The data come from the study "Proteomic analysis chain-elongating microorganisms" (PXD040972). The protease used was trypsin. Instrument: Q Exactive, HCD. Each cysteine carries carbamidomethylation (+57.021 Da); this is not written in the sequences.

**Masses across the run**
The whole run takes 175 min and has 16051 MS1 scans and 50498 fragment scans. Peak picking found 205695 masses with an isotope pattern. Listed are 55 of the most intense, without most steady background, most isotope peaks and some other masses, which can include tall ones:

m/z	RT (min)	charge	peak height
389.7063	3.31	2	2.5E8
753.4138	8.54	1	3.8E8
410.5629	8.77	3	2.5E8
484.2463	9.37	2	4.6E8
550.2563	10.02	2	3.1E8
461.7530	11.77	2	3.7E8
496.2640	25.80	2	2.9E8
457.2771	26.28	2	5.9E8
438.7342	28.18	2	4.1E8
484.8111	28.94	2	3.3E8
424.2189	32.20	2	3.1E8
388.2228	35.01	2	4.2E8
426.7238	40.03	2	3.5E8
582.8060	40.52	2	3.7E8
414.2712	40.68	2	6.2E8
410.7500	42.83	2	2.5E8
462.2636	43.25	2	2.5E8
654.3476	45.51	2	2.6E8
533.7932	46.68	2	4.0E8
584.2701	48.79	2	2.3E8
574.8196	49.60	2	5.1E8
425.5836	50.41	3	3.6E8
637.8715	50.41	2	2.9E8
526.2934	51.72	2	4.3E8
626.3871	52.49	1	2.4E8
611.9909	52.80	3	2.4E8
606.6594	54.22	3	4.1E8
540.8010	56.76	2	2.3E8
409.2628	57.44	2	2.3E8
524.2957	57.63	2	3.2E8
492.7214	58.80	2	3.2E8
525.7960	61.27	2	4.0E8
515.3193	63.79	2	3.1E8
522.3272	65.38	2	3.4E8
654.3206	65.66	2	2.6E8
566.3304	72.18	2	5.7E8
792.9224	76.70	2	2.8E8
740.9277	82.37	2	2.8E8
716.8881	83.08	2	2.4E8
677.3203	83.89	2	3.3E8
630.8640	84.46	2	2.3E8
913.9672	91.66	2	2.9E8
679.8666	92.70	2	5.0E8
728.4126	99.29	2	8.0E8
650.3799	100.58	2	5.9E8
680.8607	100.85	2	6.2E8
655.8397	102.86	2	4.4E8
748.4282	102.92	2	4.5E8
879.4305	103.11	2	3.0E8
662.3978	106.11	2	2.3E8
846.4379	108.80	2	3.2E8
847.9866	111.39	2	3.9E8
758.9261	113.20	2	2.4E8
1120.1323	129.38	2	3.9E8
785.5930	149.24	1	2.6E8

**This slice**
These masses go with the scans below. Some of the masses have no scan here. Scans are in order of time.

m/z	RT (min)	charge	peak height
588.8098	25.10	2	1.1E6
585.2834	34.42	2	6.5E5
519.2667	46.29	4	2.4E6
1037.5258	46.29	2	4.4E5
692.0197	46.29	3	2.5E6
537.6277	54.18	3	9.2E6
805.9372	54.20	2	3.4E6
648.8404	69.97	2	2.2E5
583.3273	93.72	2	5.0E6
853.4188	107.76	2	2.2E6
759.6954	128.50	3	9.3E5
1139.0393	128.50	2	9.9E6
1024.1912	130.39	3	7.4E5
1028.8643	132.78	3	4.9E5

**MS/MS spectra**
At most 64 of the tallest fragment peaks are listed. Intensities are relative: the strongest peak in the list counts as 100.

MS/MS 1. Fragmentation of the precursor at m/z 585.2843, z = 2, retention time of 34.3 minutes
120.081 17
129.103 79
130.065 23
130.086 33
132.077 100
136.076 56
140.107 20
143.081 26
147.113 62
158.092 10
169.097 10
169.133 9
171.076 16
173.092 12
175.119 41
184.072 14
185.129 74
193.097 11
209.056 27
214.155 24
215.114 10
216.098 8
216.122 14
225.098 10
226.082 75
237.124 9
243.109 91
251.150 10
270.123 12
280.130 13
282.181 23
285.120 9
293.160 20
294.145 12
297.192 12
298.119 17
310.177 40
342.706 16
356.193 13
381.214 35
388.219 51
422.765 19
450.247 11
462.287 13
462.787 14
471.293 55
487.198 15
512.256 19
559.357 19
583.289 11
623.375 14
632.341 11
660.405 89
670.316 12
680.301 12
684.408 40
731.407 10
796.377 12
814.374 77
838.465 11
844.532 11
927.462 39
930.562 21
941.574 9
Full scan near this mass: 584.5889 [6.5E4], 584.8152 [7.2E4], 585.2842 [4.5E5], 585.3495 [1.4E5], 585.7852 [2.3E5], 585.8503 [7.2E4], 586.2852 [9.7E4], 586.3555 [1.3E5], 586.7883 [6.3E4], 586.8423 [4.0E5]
Sequence: NQIGSSAMAYK, probability 0.99
Fragment assignments:
120.081 17 unassigned
129.103 79 y1-H2O+
130.065 23 unassigned
130.086 33 y1-NH3+
132.077 100 unassigned
136.076 56 Imm-Y
140.107 20 unassigned
143.081 26 unassigned
147.113 62 y1+
158.092 10 unassigned
169.097 10 unassigned
169.133 9 unassigned
171.076 16 unassigned
173.092 12 unassigned
175.119 41 unassigned
184.072 14 unassigned
185.129 74 unassigned
193.097 11 unassigned
209.056 27 unassigned
214.155 24 unassigned
215.114 10 a2+
216.098 8 unassigned
216.122 14 unassigned
225.098 10 b2-H2O+
226.082 75 b2-NH3+
237.124 9 unassigned
243.109 91 b2+
251.150 10 unassigned
270.123 12 unassigned
280.130 13 unassigned
282.181 23 unassigned
285.120 9 unassigned
293.160 20 unassigned
294.145 12 unassigned
297.192 12 unassigned
298.119 17 unassigned
310.177 40 y2+
342.706 16 unassigned
356.193 13 b3+
381.214 35 y3+
388.219 51 unassigned
422.765 19 unassigned
450.247 11 unassigned
462.287 13 unassigned
462.787 14 unassigned
471.293 55 unassigned
487.198 15 unassigned
512.256 19 y4+
559.357 19 unassigned
583.289 11 y5+
623.375 14 unassigned
632.341 11 unassigned
660.405 89 unassigned
670.316 12 unassigned
680.301 12 unassigned
684.408 40 unassigned
731.407 10 unassigned
796.377 12 unassigned
814.374 77 y8+
838.465 11 unassigned
844.532 11 unassigned
927.462 39 y9+
930.562 21 unassigned
941.574 9 unassigned

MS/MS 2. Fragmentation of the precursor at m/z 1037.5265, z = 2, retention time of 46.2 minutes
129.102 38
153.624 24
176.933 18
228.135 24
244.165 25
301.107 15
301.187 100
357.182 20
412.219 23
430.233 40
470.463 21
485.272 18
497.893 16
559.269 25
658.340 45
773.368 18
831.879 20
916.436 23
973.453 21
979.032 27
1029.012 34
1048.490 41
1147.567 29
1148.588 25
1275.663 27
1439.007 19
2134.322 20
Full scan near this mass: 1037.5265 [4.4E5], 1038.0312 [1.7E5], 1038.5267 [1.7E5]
Sequence: KNLEEGQKVQFDVEEGPK, probability 0.99
Fragment assignments:
129.102 38 y1-H2O+
153.624 24 unassigned
176.933 18 unassigned
228.135 24 int(NL)
244.165 25 y2+
301.107 15 unassigned
301.187 100 y3+
357.182 20 unassigned
412.219 23 y4-H2O+
430.233 40 y4+
470.463 21 unassigned
485.272 18 b4+
497.893 16 unassigned
559.269 25 y5+
658.340 45 y6+
773.368 18 y7+
831.879 20 unassigned
916.436 23 unassigned
973.453 21 unassigned
979.032 27 unassigned
1029.012 34 precursor-NH3++
1048.490 41 y9+
1147.567 29 y10+
1148.588 25 unassigned
1275.663 27 y11+
1439.007 19 unassigned
2134.322 20 unassigned

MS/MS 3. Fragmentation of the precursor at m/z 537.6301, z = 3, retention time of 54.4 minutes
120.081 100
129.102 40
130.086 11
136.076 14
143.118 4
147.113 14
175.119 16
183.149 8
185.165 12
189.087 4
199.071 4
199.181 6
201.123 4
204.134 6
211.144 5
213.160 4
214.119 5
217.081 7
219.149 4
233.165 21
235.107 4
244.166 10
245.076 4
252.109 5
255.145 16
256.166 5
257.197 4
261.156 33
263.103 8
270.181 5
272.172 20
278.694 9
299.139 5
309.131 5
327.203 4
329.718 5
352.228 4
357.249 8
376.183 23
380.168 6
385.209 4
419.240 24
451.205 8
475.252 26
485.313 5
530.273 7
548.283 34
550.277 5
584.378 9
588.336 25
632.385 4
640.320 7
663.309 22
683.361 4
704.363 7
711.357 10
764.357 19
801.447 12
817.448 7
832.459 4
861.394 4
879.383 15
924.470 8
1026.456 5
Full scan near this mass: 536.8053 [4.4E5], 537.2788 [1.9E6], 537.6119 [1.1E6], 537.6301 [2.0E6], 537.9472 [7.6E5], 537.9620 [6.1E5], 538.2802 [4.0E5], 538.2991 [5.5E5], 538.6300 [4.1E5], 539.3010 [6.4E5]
Sequence: FIGGHGAAVGGVIVDGGK, probability 0.90
Fragment assignments:
120.081 100 Imm-F
129.102 40 y1-H2O+
130.086 11 y1-NH3+
136.076 14 unassigned
143.118 4 unassigned
147.113 14 y1+
175.119 16 unassigned
183.149 8 unassigned
185.165 12 int(VI-CO)
189.087 4 unassigned
199.071 4 unassigned
199.181 6 unassigned
201.123 4 unassigned
204.134 6 y2+
211.144 5 unassigned
213.160 4 int(VI)
214.119 5 int(VGG)
217.081 7 unassigned
219.149 4 unassigned
233.165 21 a2+
235.107 4 unassigned
244.166 10 unassigned
245.076 4 unassigned
252.109 5 int(GGH)
255.145 16 unassigned
256.166 5 unassigned
257.197 4 unassigned
261.156 33 unassigned
263.103 8 unassigned
270.181 5 int(GVI)
272.172 20 unassigned
278.694 9 unassigned
299.139 5 unassigned
309.131 5 int(GGHG)
327.203 4 int(GGVI)
329.718 5 unassigned
352.228 4 unassigned
357.249 8 unassigned
376.183 23 y4+
380.168 6 unassigned
385.209 4 int(IVDG)
419.240 24 unassigned
451.205 8 unassigned
475.252 26 y5+
485.313 5 unassigned
530.273 7 unassigned
548.283 34 unassigned
550.277 5 unassigned
584.378 9 unassigned
588.336 25 y6+
632.385 4 unassigned
640.320 7 b7+
663.309 22 unassigned
683.361 4 a8+
704.363 7 unassigned
711.357 10 b8+
764.357 19 unassigned
801.447 12 y9+
817.448 7 unassigned
832.459 4 unassigned
861.394 4 unassigned
879.383 15 unassigned
924.470 8 b11+
1026.456 5 unassigned

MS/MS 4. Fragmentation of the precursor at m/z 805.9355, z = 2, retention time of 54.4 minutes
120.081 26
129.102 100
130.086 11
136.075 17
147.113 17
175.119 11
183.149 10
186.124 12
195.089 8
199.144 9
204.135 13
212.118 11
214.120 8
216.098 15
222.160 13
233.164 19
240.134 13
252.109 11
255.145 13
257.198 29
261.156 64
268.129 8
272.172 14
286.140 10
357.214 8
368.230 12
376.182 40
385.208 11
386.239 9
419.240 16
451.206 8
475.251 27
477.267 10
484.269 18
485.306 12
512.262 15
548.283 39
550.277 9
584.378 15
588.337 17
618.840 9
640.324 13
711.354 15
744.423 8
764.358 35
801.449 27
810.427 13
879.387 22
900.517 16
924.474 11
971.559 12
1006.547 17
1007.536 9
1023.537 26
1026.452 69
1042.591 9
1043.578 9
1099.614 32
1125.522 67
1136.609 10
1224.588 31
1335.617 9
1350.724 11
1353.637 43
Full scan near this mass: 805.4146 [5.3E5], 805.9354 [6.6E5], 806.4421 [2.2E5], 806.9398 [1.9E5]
The same neutral mass as scan 3, in a different charge state and at about the same time. The peaks in common include that scan's b8+, b11+, y1+, y2+, y4+, y5+, y6+ and y9+.
Sequence: FIGGHGAAVGGVIVDGGK, probability 0.99
Fragment assignments:
120.081 26 Imm-F
129.102 100 y1-H2O+
130.086 11 y1-NH3+
136.075 17 unassigned
147.113 17 y1+
175.119 11 unassigned
183.149 10 unassigned
186.124 12 y2-H2O+
195.089 8 unassigned
199.144 9 unassigned
204.135 13 y2+
212.118 11 unassigned
214.120 8 int(VGG)
216.098 15 unassigned
222.160 13 unassigned
233.164 19 a2+
240.134 13 unassigned
252.109 11 int(GGH)
255.145 13 unassigned
257.198 29 unassigned
261.156 64 b2+
268.129 8 unassigned
272.172 14 unassigned
286.140 10 unassigned
357.214 8 unassigned
368.230 12 unassigned
376.182 40 y4+
385.208 11 int(IVDG)
386.239 9 unassigned
419.240 16 unassigned
451.206 8 unassigned
475.251 27 y5+
477.267 10 unassigned
484.269 18 a5+
485.306 12 unassigned
512.262 15 b5+
548.283 39 unassigned
550.277 9 unassigned
584.378 15 unassigned
588.337 17 y6+
618.840 9 y14++
640.324 13 b7+
711.354 15 b8+
744.423 8 y8+
764.358 35 unassigned
801.449 27 y9+
810.427 13 b9+
879.387 22 unassigned
900.517 16 y10+
924.474 11 b11+
971.559 12 y11+
1006.547 17 unassigned
1007.536 9 unassigned
1023.537 26 b12+
1026.452 69 unassigned
1042.591 9 y12+
1043.578 9 unassigned
1099.614 32 y13+
1125.522 67 unassigned
1136.609 10 b13+
1224.588 31 unassigned
1335.617 9 unassigned
1350.724 11 b15+
1353.637 43 unassigned

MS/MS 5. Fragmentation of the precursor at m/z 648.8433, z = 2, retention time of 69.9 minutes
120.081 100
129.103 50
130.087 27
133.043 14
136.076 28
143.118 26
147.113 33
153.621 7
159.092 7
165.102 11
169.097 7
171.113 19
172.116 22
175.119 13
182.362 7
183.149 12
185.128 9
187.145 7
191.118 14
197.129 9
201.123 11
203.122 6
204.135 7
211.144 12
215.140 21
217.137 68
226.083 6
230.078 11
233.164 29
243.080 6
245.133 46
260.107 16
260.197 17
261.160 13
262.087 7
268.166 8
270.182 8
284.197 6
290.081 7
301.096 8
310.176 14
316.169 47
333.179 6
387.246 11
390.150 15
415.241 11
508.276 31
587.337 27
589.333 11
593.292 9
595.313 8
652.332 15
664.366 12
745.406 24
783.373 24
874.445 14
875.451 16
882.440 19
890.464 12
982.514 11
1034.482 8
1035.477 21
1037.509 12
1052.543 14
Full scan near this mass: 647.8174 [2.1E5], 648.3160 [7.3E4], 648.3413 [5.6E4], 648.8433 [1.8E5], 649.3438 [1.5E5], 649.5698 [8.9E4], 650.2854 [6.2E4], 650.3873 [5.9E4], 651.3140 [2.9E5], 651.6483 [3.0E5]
Sequence: MLAVVMGSPTYK, probability 0.90
Fragment assignments:
120.081 100 unassigned
129.103 50 y1-H2O+
130.087 27 y1-NH3+
133.043 14 unassigned
136.076 28 Imm-Y
143.118 26 unassigned
147.113 33 y1+
153.621 7 unassigned
159.092 7 unassigned
165.102 11 unassigned
169.097 7 unassigned
171.113 19 unassigned
172.116 22 unassigned
175.119 13 unassigned
182.362 7 unassigned
183.149 12 unassigned
185.128 9 unassigned
187.145 7 unassigned
191.118 14 unassigned
197.129 9 unassigned
201.123 11 unassigned
203.122 6 unassigned
204.135 7 unassigned
211.144 12 unassigned
215.140 21 unassigned
217.137 68 a2+
226.083 6 unassigned
230.078 11 unassigned
233.164 29 unassigned
243.080 6 unassigned
245.133 46 b2+
260.107 16 unassigned
260.197 17 unassigned
261.160 13 unassigned
262.087 7 unassigned
268.166 8 unassigned
270.182 8 int(AVV)
284.197 6 int(LAV)
290.081 7 unassigned
301.096 8 unassigned
310.176 14 y2+
316.169 47 b3+
333.179 6 unassigned
387.246 11 a4+
390.150 15 unassigned
415.241 11 b4+
508.276 31 y4+
587.337 27 unassigned
589.333 11 unassigned
593.292 9 unassigned
595.313 8 y5+
652.332 15 y6+
664.366 12 unassigned
745.406 24 unassigned
783.373 24 y7+
874.445 14 unassigned
875.451 16 unassigned
882.440 19 y8+
890.464 12 unassigned
982.514 11 unassigned
1034.482 8 unassigned
1035.477 21 unassigned
1037.509 12 unassigned
1052.543 14 y10+

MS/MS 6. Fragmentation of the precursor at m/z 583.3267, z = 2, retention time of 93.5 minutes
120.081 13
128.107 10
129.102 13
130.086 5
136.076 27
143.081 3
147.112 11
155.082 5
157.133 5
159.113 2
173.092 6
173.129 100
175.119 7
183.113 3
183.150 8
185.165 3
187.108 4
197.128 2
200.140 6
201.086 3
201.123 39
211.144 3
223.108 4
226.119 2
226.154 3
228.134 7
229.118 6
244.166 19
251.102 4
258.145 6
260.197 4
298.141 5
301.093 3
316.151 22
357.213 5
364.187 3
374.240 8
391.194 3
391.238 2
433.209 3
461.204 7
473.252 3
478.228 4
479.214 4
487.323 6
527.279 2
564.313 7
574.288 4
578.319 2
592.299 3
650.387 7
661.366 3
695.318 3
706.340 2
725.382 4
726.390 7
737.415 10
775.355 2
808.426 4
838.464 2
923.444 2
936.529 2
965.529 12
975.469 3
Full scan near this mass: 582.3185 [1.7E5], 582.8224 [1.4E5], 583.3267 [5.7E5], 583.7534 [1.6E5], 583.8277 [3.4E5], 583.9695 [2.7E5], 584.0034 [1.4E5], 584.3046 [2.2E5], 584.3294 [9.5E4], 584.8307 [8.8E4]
Sequence: SIDLSYLNIK, probability 0.99
Fragment assignments:
120.081 13 unassigned
128.107 10 unassigned
129.102 13 y1-H2O+
130.086 5 y1-NH3+
136.076 27 Imm-Y
143.081 3 unassigned
147.112 11 y1+
155.082 5 unassigned
157.133 5 unassigned
159.113 2 unassigned
173.092 6 unassigned
173.129 100 a2+
175.119 7 unassigned
183.113 3 b2-H2O+
183.150 8 unassigned
185.165 3 unassigned
187.108 4 unassigned
197.128 2 unassigned
200.140 6 int(LN-CO)
201.086 3 unassigned
201.123 39 b2+
211.144 3 unassigned
223.108 4 int(SY-CO)
226.119 2 unassigned
226.154 3 unassigned
228.134 7 int(LN)
229.118 6 int(ID)
244.166 19 unassigned
251.102 4 int(SY)
258.145 6 unassigned
260.197 4 y2+
298.141 5 b3-H2O+
301.093 3 unassigned
316.151 22 b3+
357.213 5 y3-NH3+
364.187 3 int(LSY)
374.240 8 y3+
391.194 3 int(YLN)
391.238 2 unassigned
433.209 3 unassigned
461.204 7 unassigned
473.252 3 unassigned
478.228 4 int(SYLN)
479.214 4 int(DLSY)
487.323 6 y4+
527.279 2 unassigned
564.313 7 unassigned
574.288 4 unassigned
578.319 2 unassigned
592.299 3 unassigned
650.387 7 y5+
661.366 3 unassigned
695.318 3 unassigned
706.340 2 unassigned
725.382 4 unassigned
726.390 7 unassigned
737.415 10 y6+
775.355 2 unassigned
808.426 4 unassigned
838.464 2 unassigned
923.444 2 unassigned
936.529 2 unassigned
965.529 12 y8+
975.469 3 unassigned

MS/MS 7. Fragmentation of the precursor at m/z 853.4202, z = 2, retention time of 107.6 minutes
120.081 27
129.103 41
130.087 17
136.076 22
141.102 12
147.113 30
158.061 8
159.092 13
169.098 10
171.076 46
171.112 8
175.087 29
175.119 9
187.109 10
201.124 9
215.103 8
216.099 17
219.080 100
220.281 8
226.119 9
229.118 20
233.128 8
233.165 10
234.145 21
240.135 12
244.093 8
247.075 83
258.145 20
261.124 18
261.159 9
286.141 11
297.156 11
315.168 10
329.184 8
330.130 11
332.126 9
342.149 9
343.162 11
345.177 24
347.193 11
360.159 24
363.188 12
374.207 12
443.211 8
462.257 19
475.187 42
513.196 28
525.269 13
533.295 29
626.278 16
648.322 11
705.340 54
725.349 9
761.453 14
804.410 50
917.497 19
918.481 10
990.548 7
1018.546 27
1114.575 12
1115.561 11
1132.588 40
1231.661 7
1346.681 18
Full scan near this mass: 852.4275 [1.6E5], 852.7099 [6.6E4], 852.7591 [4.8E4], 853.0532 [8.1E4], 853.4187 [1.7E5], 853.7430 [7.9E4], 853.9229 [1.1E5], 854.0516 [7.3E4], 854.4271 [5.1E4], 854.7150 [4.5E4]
Sequence: DMIDVNTIVGDAVESK, probability 0.99
Fragment assignments:
120.081 27 unassigned
129.103 41 y1-H2O+
130.087 17 y1-NH3+
136.076 22 unassigned
141.102 12 unassigned
147.113 30 y1+
158.061 8 unassigned
159.092 13 unassigned
169.098 10 unassigned
171.076 46 unassigned
171.112 8 int(AV)
175.087 29 unassigned
175.119 9 unassigned
187.109 10 int(DV-CO)
201.124 9 int(ID-CO)
215.103 8 int(DV)
216.099 17 int(NT)
219.080 100 a2+
220.281 8 unassigned
226.119 9 unassigned
229.118 20 int(ID)
233.128 8 unassigned
233.165 10 unassigned
234.145 21 y2+
240.135 12 unassigned
244.093 8 int(GDA)
247.075 83 b2+
258.145 20 unassigned
261.124 18 unassigned
261.159 9 unassigned
286.141 11 int(DAV)
297.156 11 int(VNT-H2O)
315.168 10 int(VNT)
329.184 8 int(NTI)
330.130 11 unassigned
332.126 9 unassigned
342.149 9 b3-H2O+
343.162 11 int(VGDA)
345.177 24 y3-H2O+
347.193 11 unassigned
360.159 24 b3+
363.188 12 y3+
374.207 12 unassigned
443.211 8 unassigned
462.257 19 y4+
475.187 42 b4+
513.196 28 unassigned
525.269 13 unassigned
533.295 29 y5+
626.278 16 unassigned
648.322 11 y6+
705.340 54 y7+
725.349 9 unassigned
761.453 14 unassigned
804.410 50 y8+
917.497 19 y9+
918.481 10 unassigned
990.548 7 unassigned
1018.546 27 y10+
1114.575 12 y11-H2O+
1115.561 11 y11-NH3+
1132.588 40 y11+
1231.661 7 y12+
1346.681 18 y13+

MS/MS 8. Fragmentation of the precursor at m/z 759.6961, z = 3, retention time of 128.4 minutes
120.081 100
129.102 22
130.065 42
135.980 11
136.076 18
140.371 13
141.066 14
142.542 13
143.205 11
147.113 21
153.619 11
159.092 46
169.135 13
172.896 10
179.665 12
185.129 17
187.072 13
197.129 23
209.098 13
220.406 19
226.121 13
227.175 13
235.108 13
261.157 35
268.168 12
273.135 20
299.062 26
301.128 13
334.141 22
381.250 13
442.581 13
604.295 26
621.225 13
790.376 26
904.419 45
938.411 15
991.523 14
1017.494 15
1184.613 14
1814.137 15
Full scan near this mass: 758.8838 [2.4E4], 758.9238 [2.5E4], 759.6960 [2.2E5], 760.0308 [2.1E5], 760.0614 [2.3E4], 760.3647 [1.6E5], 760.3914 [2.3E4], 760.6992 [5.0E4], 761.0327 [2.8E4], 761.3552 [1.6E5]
Sequence: ADFVNNWWNLINWEDVNK, probability 0.90
Fragment assignments:
120.081 100 Imm-F
129.102 22 y1-H2O+
130.065 42 unassigned
135.980 11 unassigned
136.076 18 unassigned
140.371 13 unassigned
141.066 14 unassigned
142.542 13 unassigned
143.205 11 unassigned
147.113 21 y1+
153.619 11 unassigned
159.092 46 Imm-W
169.135 13 unassigned
172.896 10 unassigned
179.665 12 unassigned
185.129 17 unassigned
187.072 13 b2+
197.129 23 unassigned
209.098 13 unassigned
220.406 19 unassigned
226.121 13 unassigned
227.175 13 int(LI)
235.108 13 unassigned
261.157 35 y2+
268.168 12 unassigned
273.135 20 int(NW-CO)
299.062 26 unassigned
301.128 13 int(NW)
334.141 22 b3+
381.250 13 unassigned
442.581 13 unassigned
604.295 26 y5+
621.225 13 unassigned
790.376 26 y6+
904.419 45 y7+
938.411 15 unassigned
991.523 14 unassigned
1017.494 15 y8+
1184.613 14 unassigned
1814.137 15 unassigned

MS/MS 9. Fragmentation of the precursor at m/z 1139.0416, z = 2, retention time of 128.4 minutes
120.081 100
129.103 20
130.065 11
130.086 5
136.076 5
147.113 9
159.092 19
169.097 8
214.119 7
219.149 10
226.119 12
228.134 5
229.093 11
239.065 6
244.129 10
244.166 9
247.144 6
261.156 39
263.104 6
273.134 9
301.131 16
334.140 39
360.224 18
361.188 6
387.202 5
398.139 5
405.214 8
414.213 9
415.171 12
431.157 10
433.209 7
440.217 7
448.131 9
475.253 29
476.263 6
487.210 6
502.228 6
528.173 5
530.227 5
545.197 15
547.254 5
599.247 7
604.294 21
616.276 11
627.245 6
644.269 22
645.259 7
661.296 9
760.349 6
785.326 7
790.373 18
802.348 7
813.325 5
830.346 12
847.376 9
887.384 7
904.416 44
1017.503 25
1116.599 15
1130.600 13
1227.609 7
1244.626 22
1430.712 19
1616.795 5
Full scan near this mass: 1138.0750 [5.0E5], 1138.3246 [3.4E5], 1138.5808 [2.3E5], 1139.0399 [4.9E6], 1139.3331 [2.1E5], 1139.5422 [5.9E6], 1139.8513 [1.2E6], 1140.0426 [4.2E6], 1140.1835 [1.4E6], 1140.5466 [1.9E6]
The same neutral mass as scan 8, at another charge and at about the same time. Recurring here: that scan's b3+, y1+, y2+, y5+, y6+, y7+ and y8+.
Sequence: ADFVNNWWNLINWEDVNK, probability 0.99
Fragment assignments:
120.081 100 Imm-F
129.103 20 y1-H2O+
130.065 11 unassigned
130.086 5 y1-NH3+
136.076 5 unassigned
147.113 9 y1+
159.092 19 Imm-W
169.097 8 unassigned
214.119 7 int(VN)
219.149 10 int(FV-CO)
226.119 12 unassigned
228.134 5 int(NL)
229.093 11 int(NN)
239.065 6 unassigned
244.129 10 y2-NH3+
244.166 9 unassigned
247.144 6 int(FV)
261.156 39 y2+
263.104 6 int(DF)
273.134 9 int(NW-CO)
301.131 16 int(NW)
334.140 39 b3+
360.224 18 y3+
361.188 6 int(FVN)
387.202 5 unassigned
398.139 5 unassigned
405.214 8 a4+
414.213 9 int(WNL)
415.171 12 int(NNW)
431.157 10 int(WED)
433.209 7 b4+
440.217 7 unassigned
448.131 9 unassigned
475.253 29 y4+
476.263 6 unassigned
487.210 6 int(NWW)
502.228 6 unassigned
528.173 5 unassigned
530.227 5 b5-NH3+
545.197 15 int(NWED)
547.254 5 b5+
599.247 7 unassigned
604.294 21 y5+
616.276 11 unassigned
627.245 6 unassigned
644.269 22 b6-NH3+
645.259 7 unassigned
661.296 9 b6+
760.349 6 unassigned
785.326 7 unassigned
790.373 18 y6+
802.348 7 unassigned
813.325 5 unassigned
830.346 12 b7-NH3+
847.376 9 b7+
887.384 7 y7-NH3+
904.416 44 y7+
1017.503 25 y8+
1116.599 15 unassigned
1130.600 13 unassigned
1227.609 7 y10-NH3+
1244.626 22 y10+
1430.712 19 y11+
1616.795 5 y12+

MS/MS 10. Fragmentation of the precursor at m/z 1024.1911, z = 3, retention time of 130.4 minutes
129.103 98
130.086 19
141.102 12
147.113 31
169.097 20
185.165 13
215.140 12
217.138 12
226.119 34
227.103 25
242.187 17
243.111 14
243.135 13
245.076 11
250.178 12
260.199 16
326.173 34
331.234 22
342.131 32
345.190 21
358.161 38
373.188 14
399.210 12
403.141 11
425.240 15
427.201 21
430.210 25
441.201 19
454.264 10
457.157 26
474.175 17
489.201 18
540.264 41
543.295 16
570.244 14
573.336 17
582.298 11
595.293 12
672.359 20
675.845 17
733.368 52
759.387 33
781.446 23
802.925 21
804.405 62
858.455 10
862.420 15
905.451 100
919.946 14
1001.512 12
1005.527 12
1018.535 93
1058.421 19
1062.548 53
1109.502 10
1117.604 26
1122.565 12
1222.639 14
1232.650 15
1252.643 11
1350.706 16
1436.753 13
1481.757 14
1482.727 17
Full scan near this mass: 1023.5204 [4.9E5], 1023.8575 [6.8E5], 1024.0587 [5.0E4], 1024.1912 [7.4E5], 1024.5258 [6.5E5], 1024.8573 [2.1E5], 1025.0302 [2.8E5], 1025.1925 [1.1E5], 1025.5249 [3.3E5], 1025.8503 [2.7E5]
Sequence: IKPEVVDPEDVEMLEDLVLTACNQALK with an M+2 precursor, probability 0.99
Fragment assignments:
129.103 98 y1-H2O+
130.086 19 y1-NH3+
141.102 12 unassigned
147.113 31 y1+
169.097 20 unassigned
185.165 13 unassigned
215.140 12 unassigned
217.138 12 unassigned
226.119 34 unassigned
227.103 25 unassigned
242.187 17 b2+
243.111 14 unassigned
243.135 13 unassigned
245.076 11 unassigned
250.178 12 unassigned
260.199 16 y2+
326.173 34 int(PEV)
331.234 22 y3+
342.131 32 int(DPE)
345.190 21 unassigned
358.161 38 int(LED)
373.188 14 unassigned
399.210 12 unassigned
403.141 11 int(CNQ)
425.240 15 int(PEVV)
427.201 21 unassigned
430.210 25 unassigned
441.201 19 int(VDPE)
454.264 10 int(KPEV)
457.157 26 int(DPED)
474.175 17 int(ACNQ)
489.201 18 int(MLED)
540.264 41 int(PEVVD)
543.295 16 unassigned
570.244 14 int(PEDVE)
573.336 17 y5+
582.298 11 unassigned
595.293 12 unassigned
672.359 20 unassigned
675.845 17 b12++
733.368 52 y6+
759.387 33 unassigned
781.446 23 b7+
802.925 21 unassigned
804.405 62 y7+
858.455 10 unassigned
862.420 15 b15++
905.451 100 y8+
919.946 14 b16++
1001.512 12 y9-NH3+
1005.527 12 unassigned
1018.535 93 y9+
1058.421 19 unassigned
1062.548 53 unassigned
1109.502 10 unassigned
1117.604 26 y10+
1122.565 12 b10+
1222.639 14 unassigned
1232.650 15 unassigned
1252.643 11 unassigned
1350.706 16 unassigned
1436.753 13 unassigned
1481.757 14 unassigned
1482.727 17 unassigned

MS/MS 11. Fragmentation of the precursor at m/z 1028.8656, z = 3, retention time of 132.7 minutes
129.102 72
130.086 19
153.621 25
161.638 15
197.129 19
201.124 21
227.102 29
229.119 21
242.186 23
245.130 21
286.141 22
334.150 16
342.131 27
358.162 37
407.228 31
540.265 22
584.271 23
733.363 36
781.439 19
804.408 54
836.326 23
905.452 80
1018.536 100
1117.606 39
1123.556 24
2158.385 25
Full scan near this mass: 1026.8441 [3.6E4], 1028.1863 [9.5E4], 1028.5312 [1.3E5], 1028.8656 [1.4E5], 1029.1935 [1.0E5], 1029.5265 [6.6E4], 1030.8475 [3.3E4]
Sequence: IKPEVVDPEDVEM(ox)LEDLVLTACNQALK, probability 0.90
Fragment assignments:
129.102 72 y1-H2O+
130.086 19 y1-NH3+
153.621 25 unassigned
161.638 15 unassigned
197.129 19 unassigned
201.124 21 int(EV-CO)
227.102 29 int(PE)
229.119 21 int(EV)
242.186 23 b2+
245.130 21 unassigned
286.141 22 unassigned
334.150 16 unassigned
342.131 27 int(DPE)
358.162 37 int(LED)
407.228 31 unassigned
540.265 22 int(PEVVD)
584.271 23 unassigned
733.363 36 y6+
781.439 19 b7+
804.408 54 y7+
836.326 23 unassigned
905.452 80 y8+
1018.536 100 y9+
1117.606 39 y10+
1123.556 24 unassigned
2158.385 25 unassigned

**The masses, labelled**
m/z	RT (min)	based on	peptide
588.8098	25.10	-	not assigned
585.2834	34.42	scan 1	NQIGSSAMAYK
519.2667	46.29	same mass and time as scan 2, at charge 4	KNLEEGQKVQFDVEEGPK
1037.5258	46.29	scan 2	KNLEEGQKVQFDVEEGPK
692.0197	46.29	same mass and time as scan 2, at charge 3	KNLEEGQKVQFDVEEGPK
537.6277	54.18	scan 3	FIGGHGAAVGGVIVDGGK
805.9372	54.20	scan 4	FIGGHGAAVGGVIVDGGK
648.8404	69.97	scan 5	MLAVVMGSPTYK
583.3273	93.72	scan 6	SIDLSYLNIK
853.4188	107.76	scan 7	DMIDVNTIVGDAVESK
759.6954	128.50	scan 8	ADFVNNWWNLINWEDVNK
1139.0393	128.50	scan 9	ADFVNNWWNLINWEDVNK
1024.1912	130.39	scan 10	IKPEVVDPEDVEMLEDLVLTACNQALK with an M+2 precursor
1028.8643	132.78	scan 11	IKPEVVDPEDVEM(ox)LEDLVLTACNQALK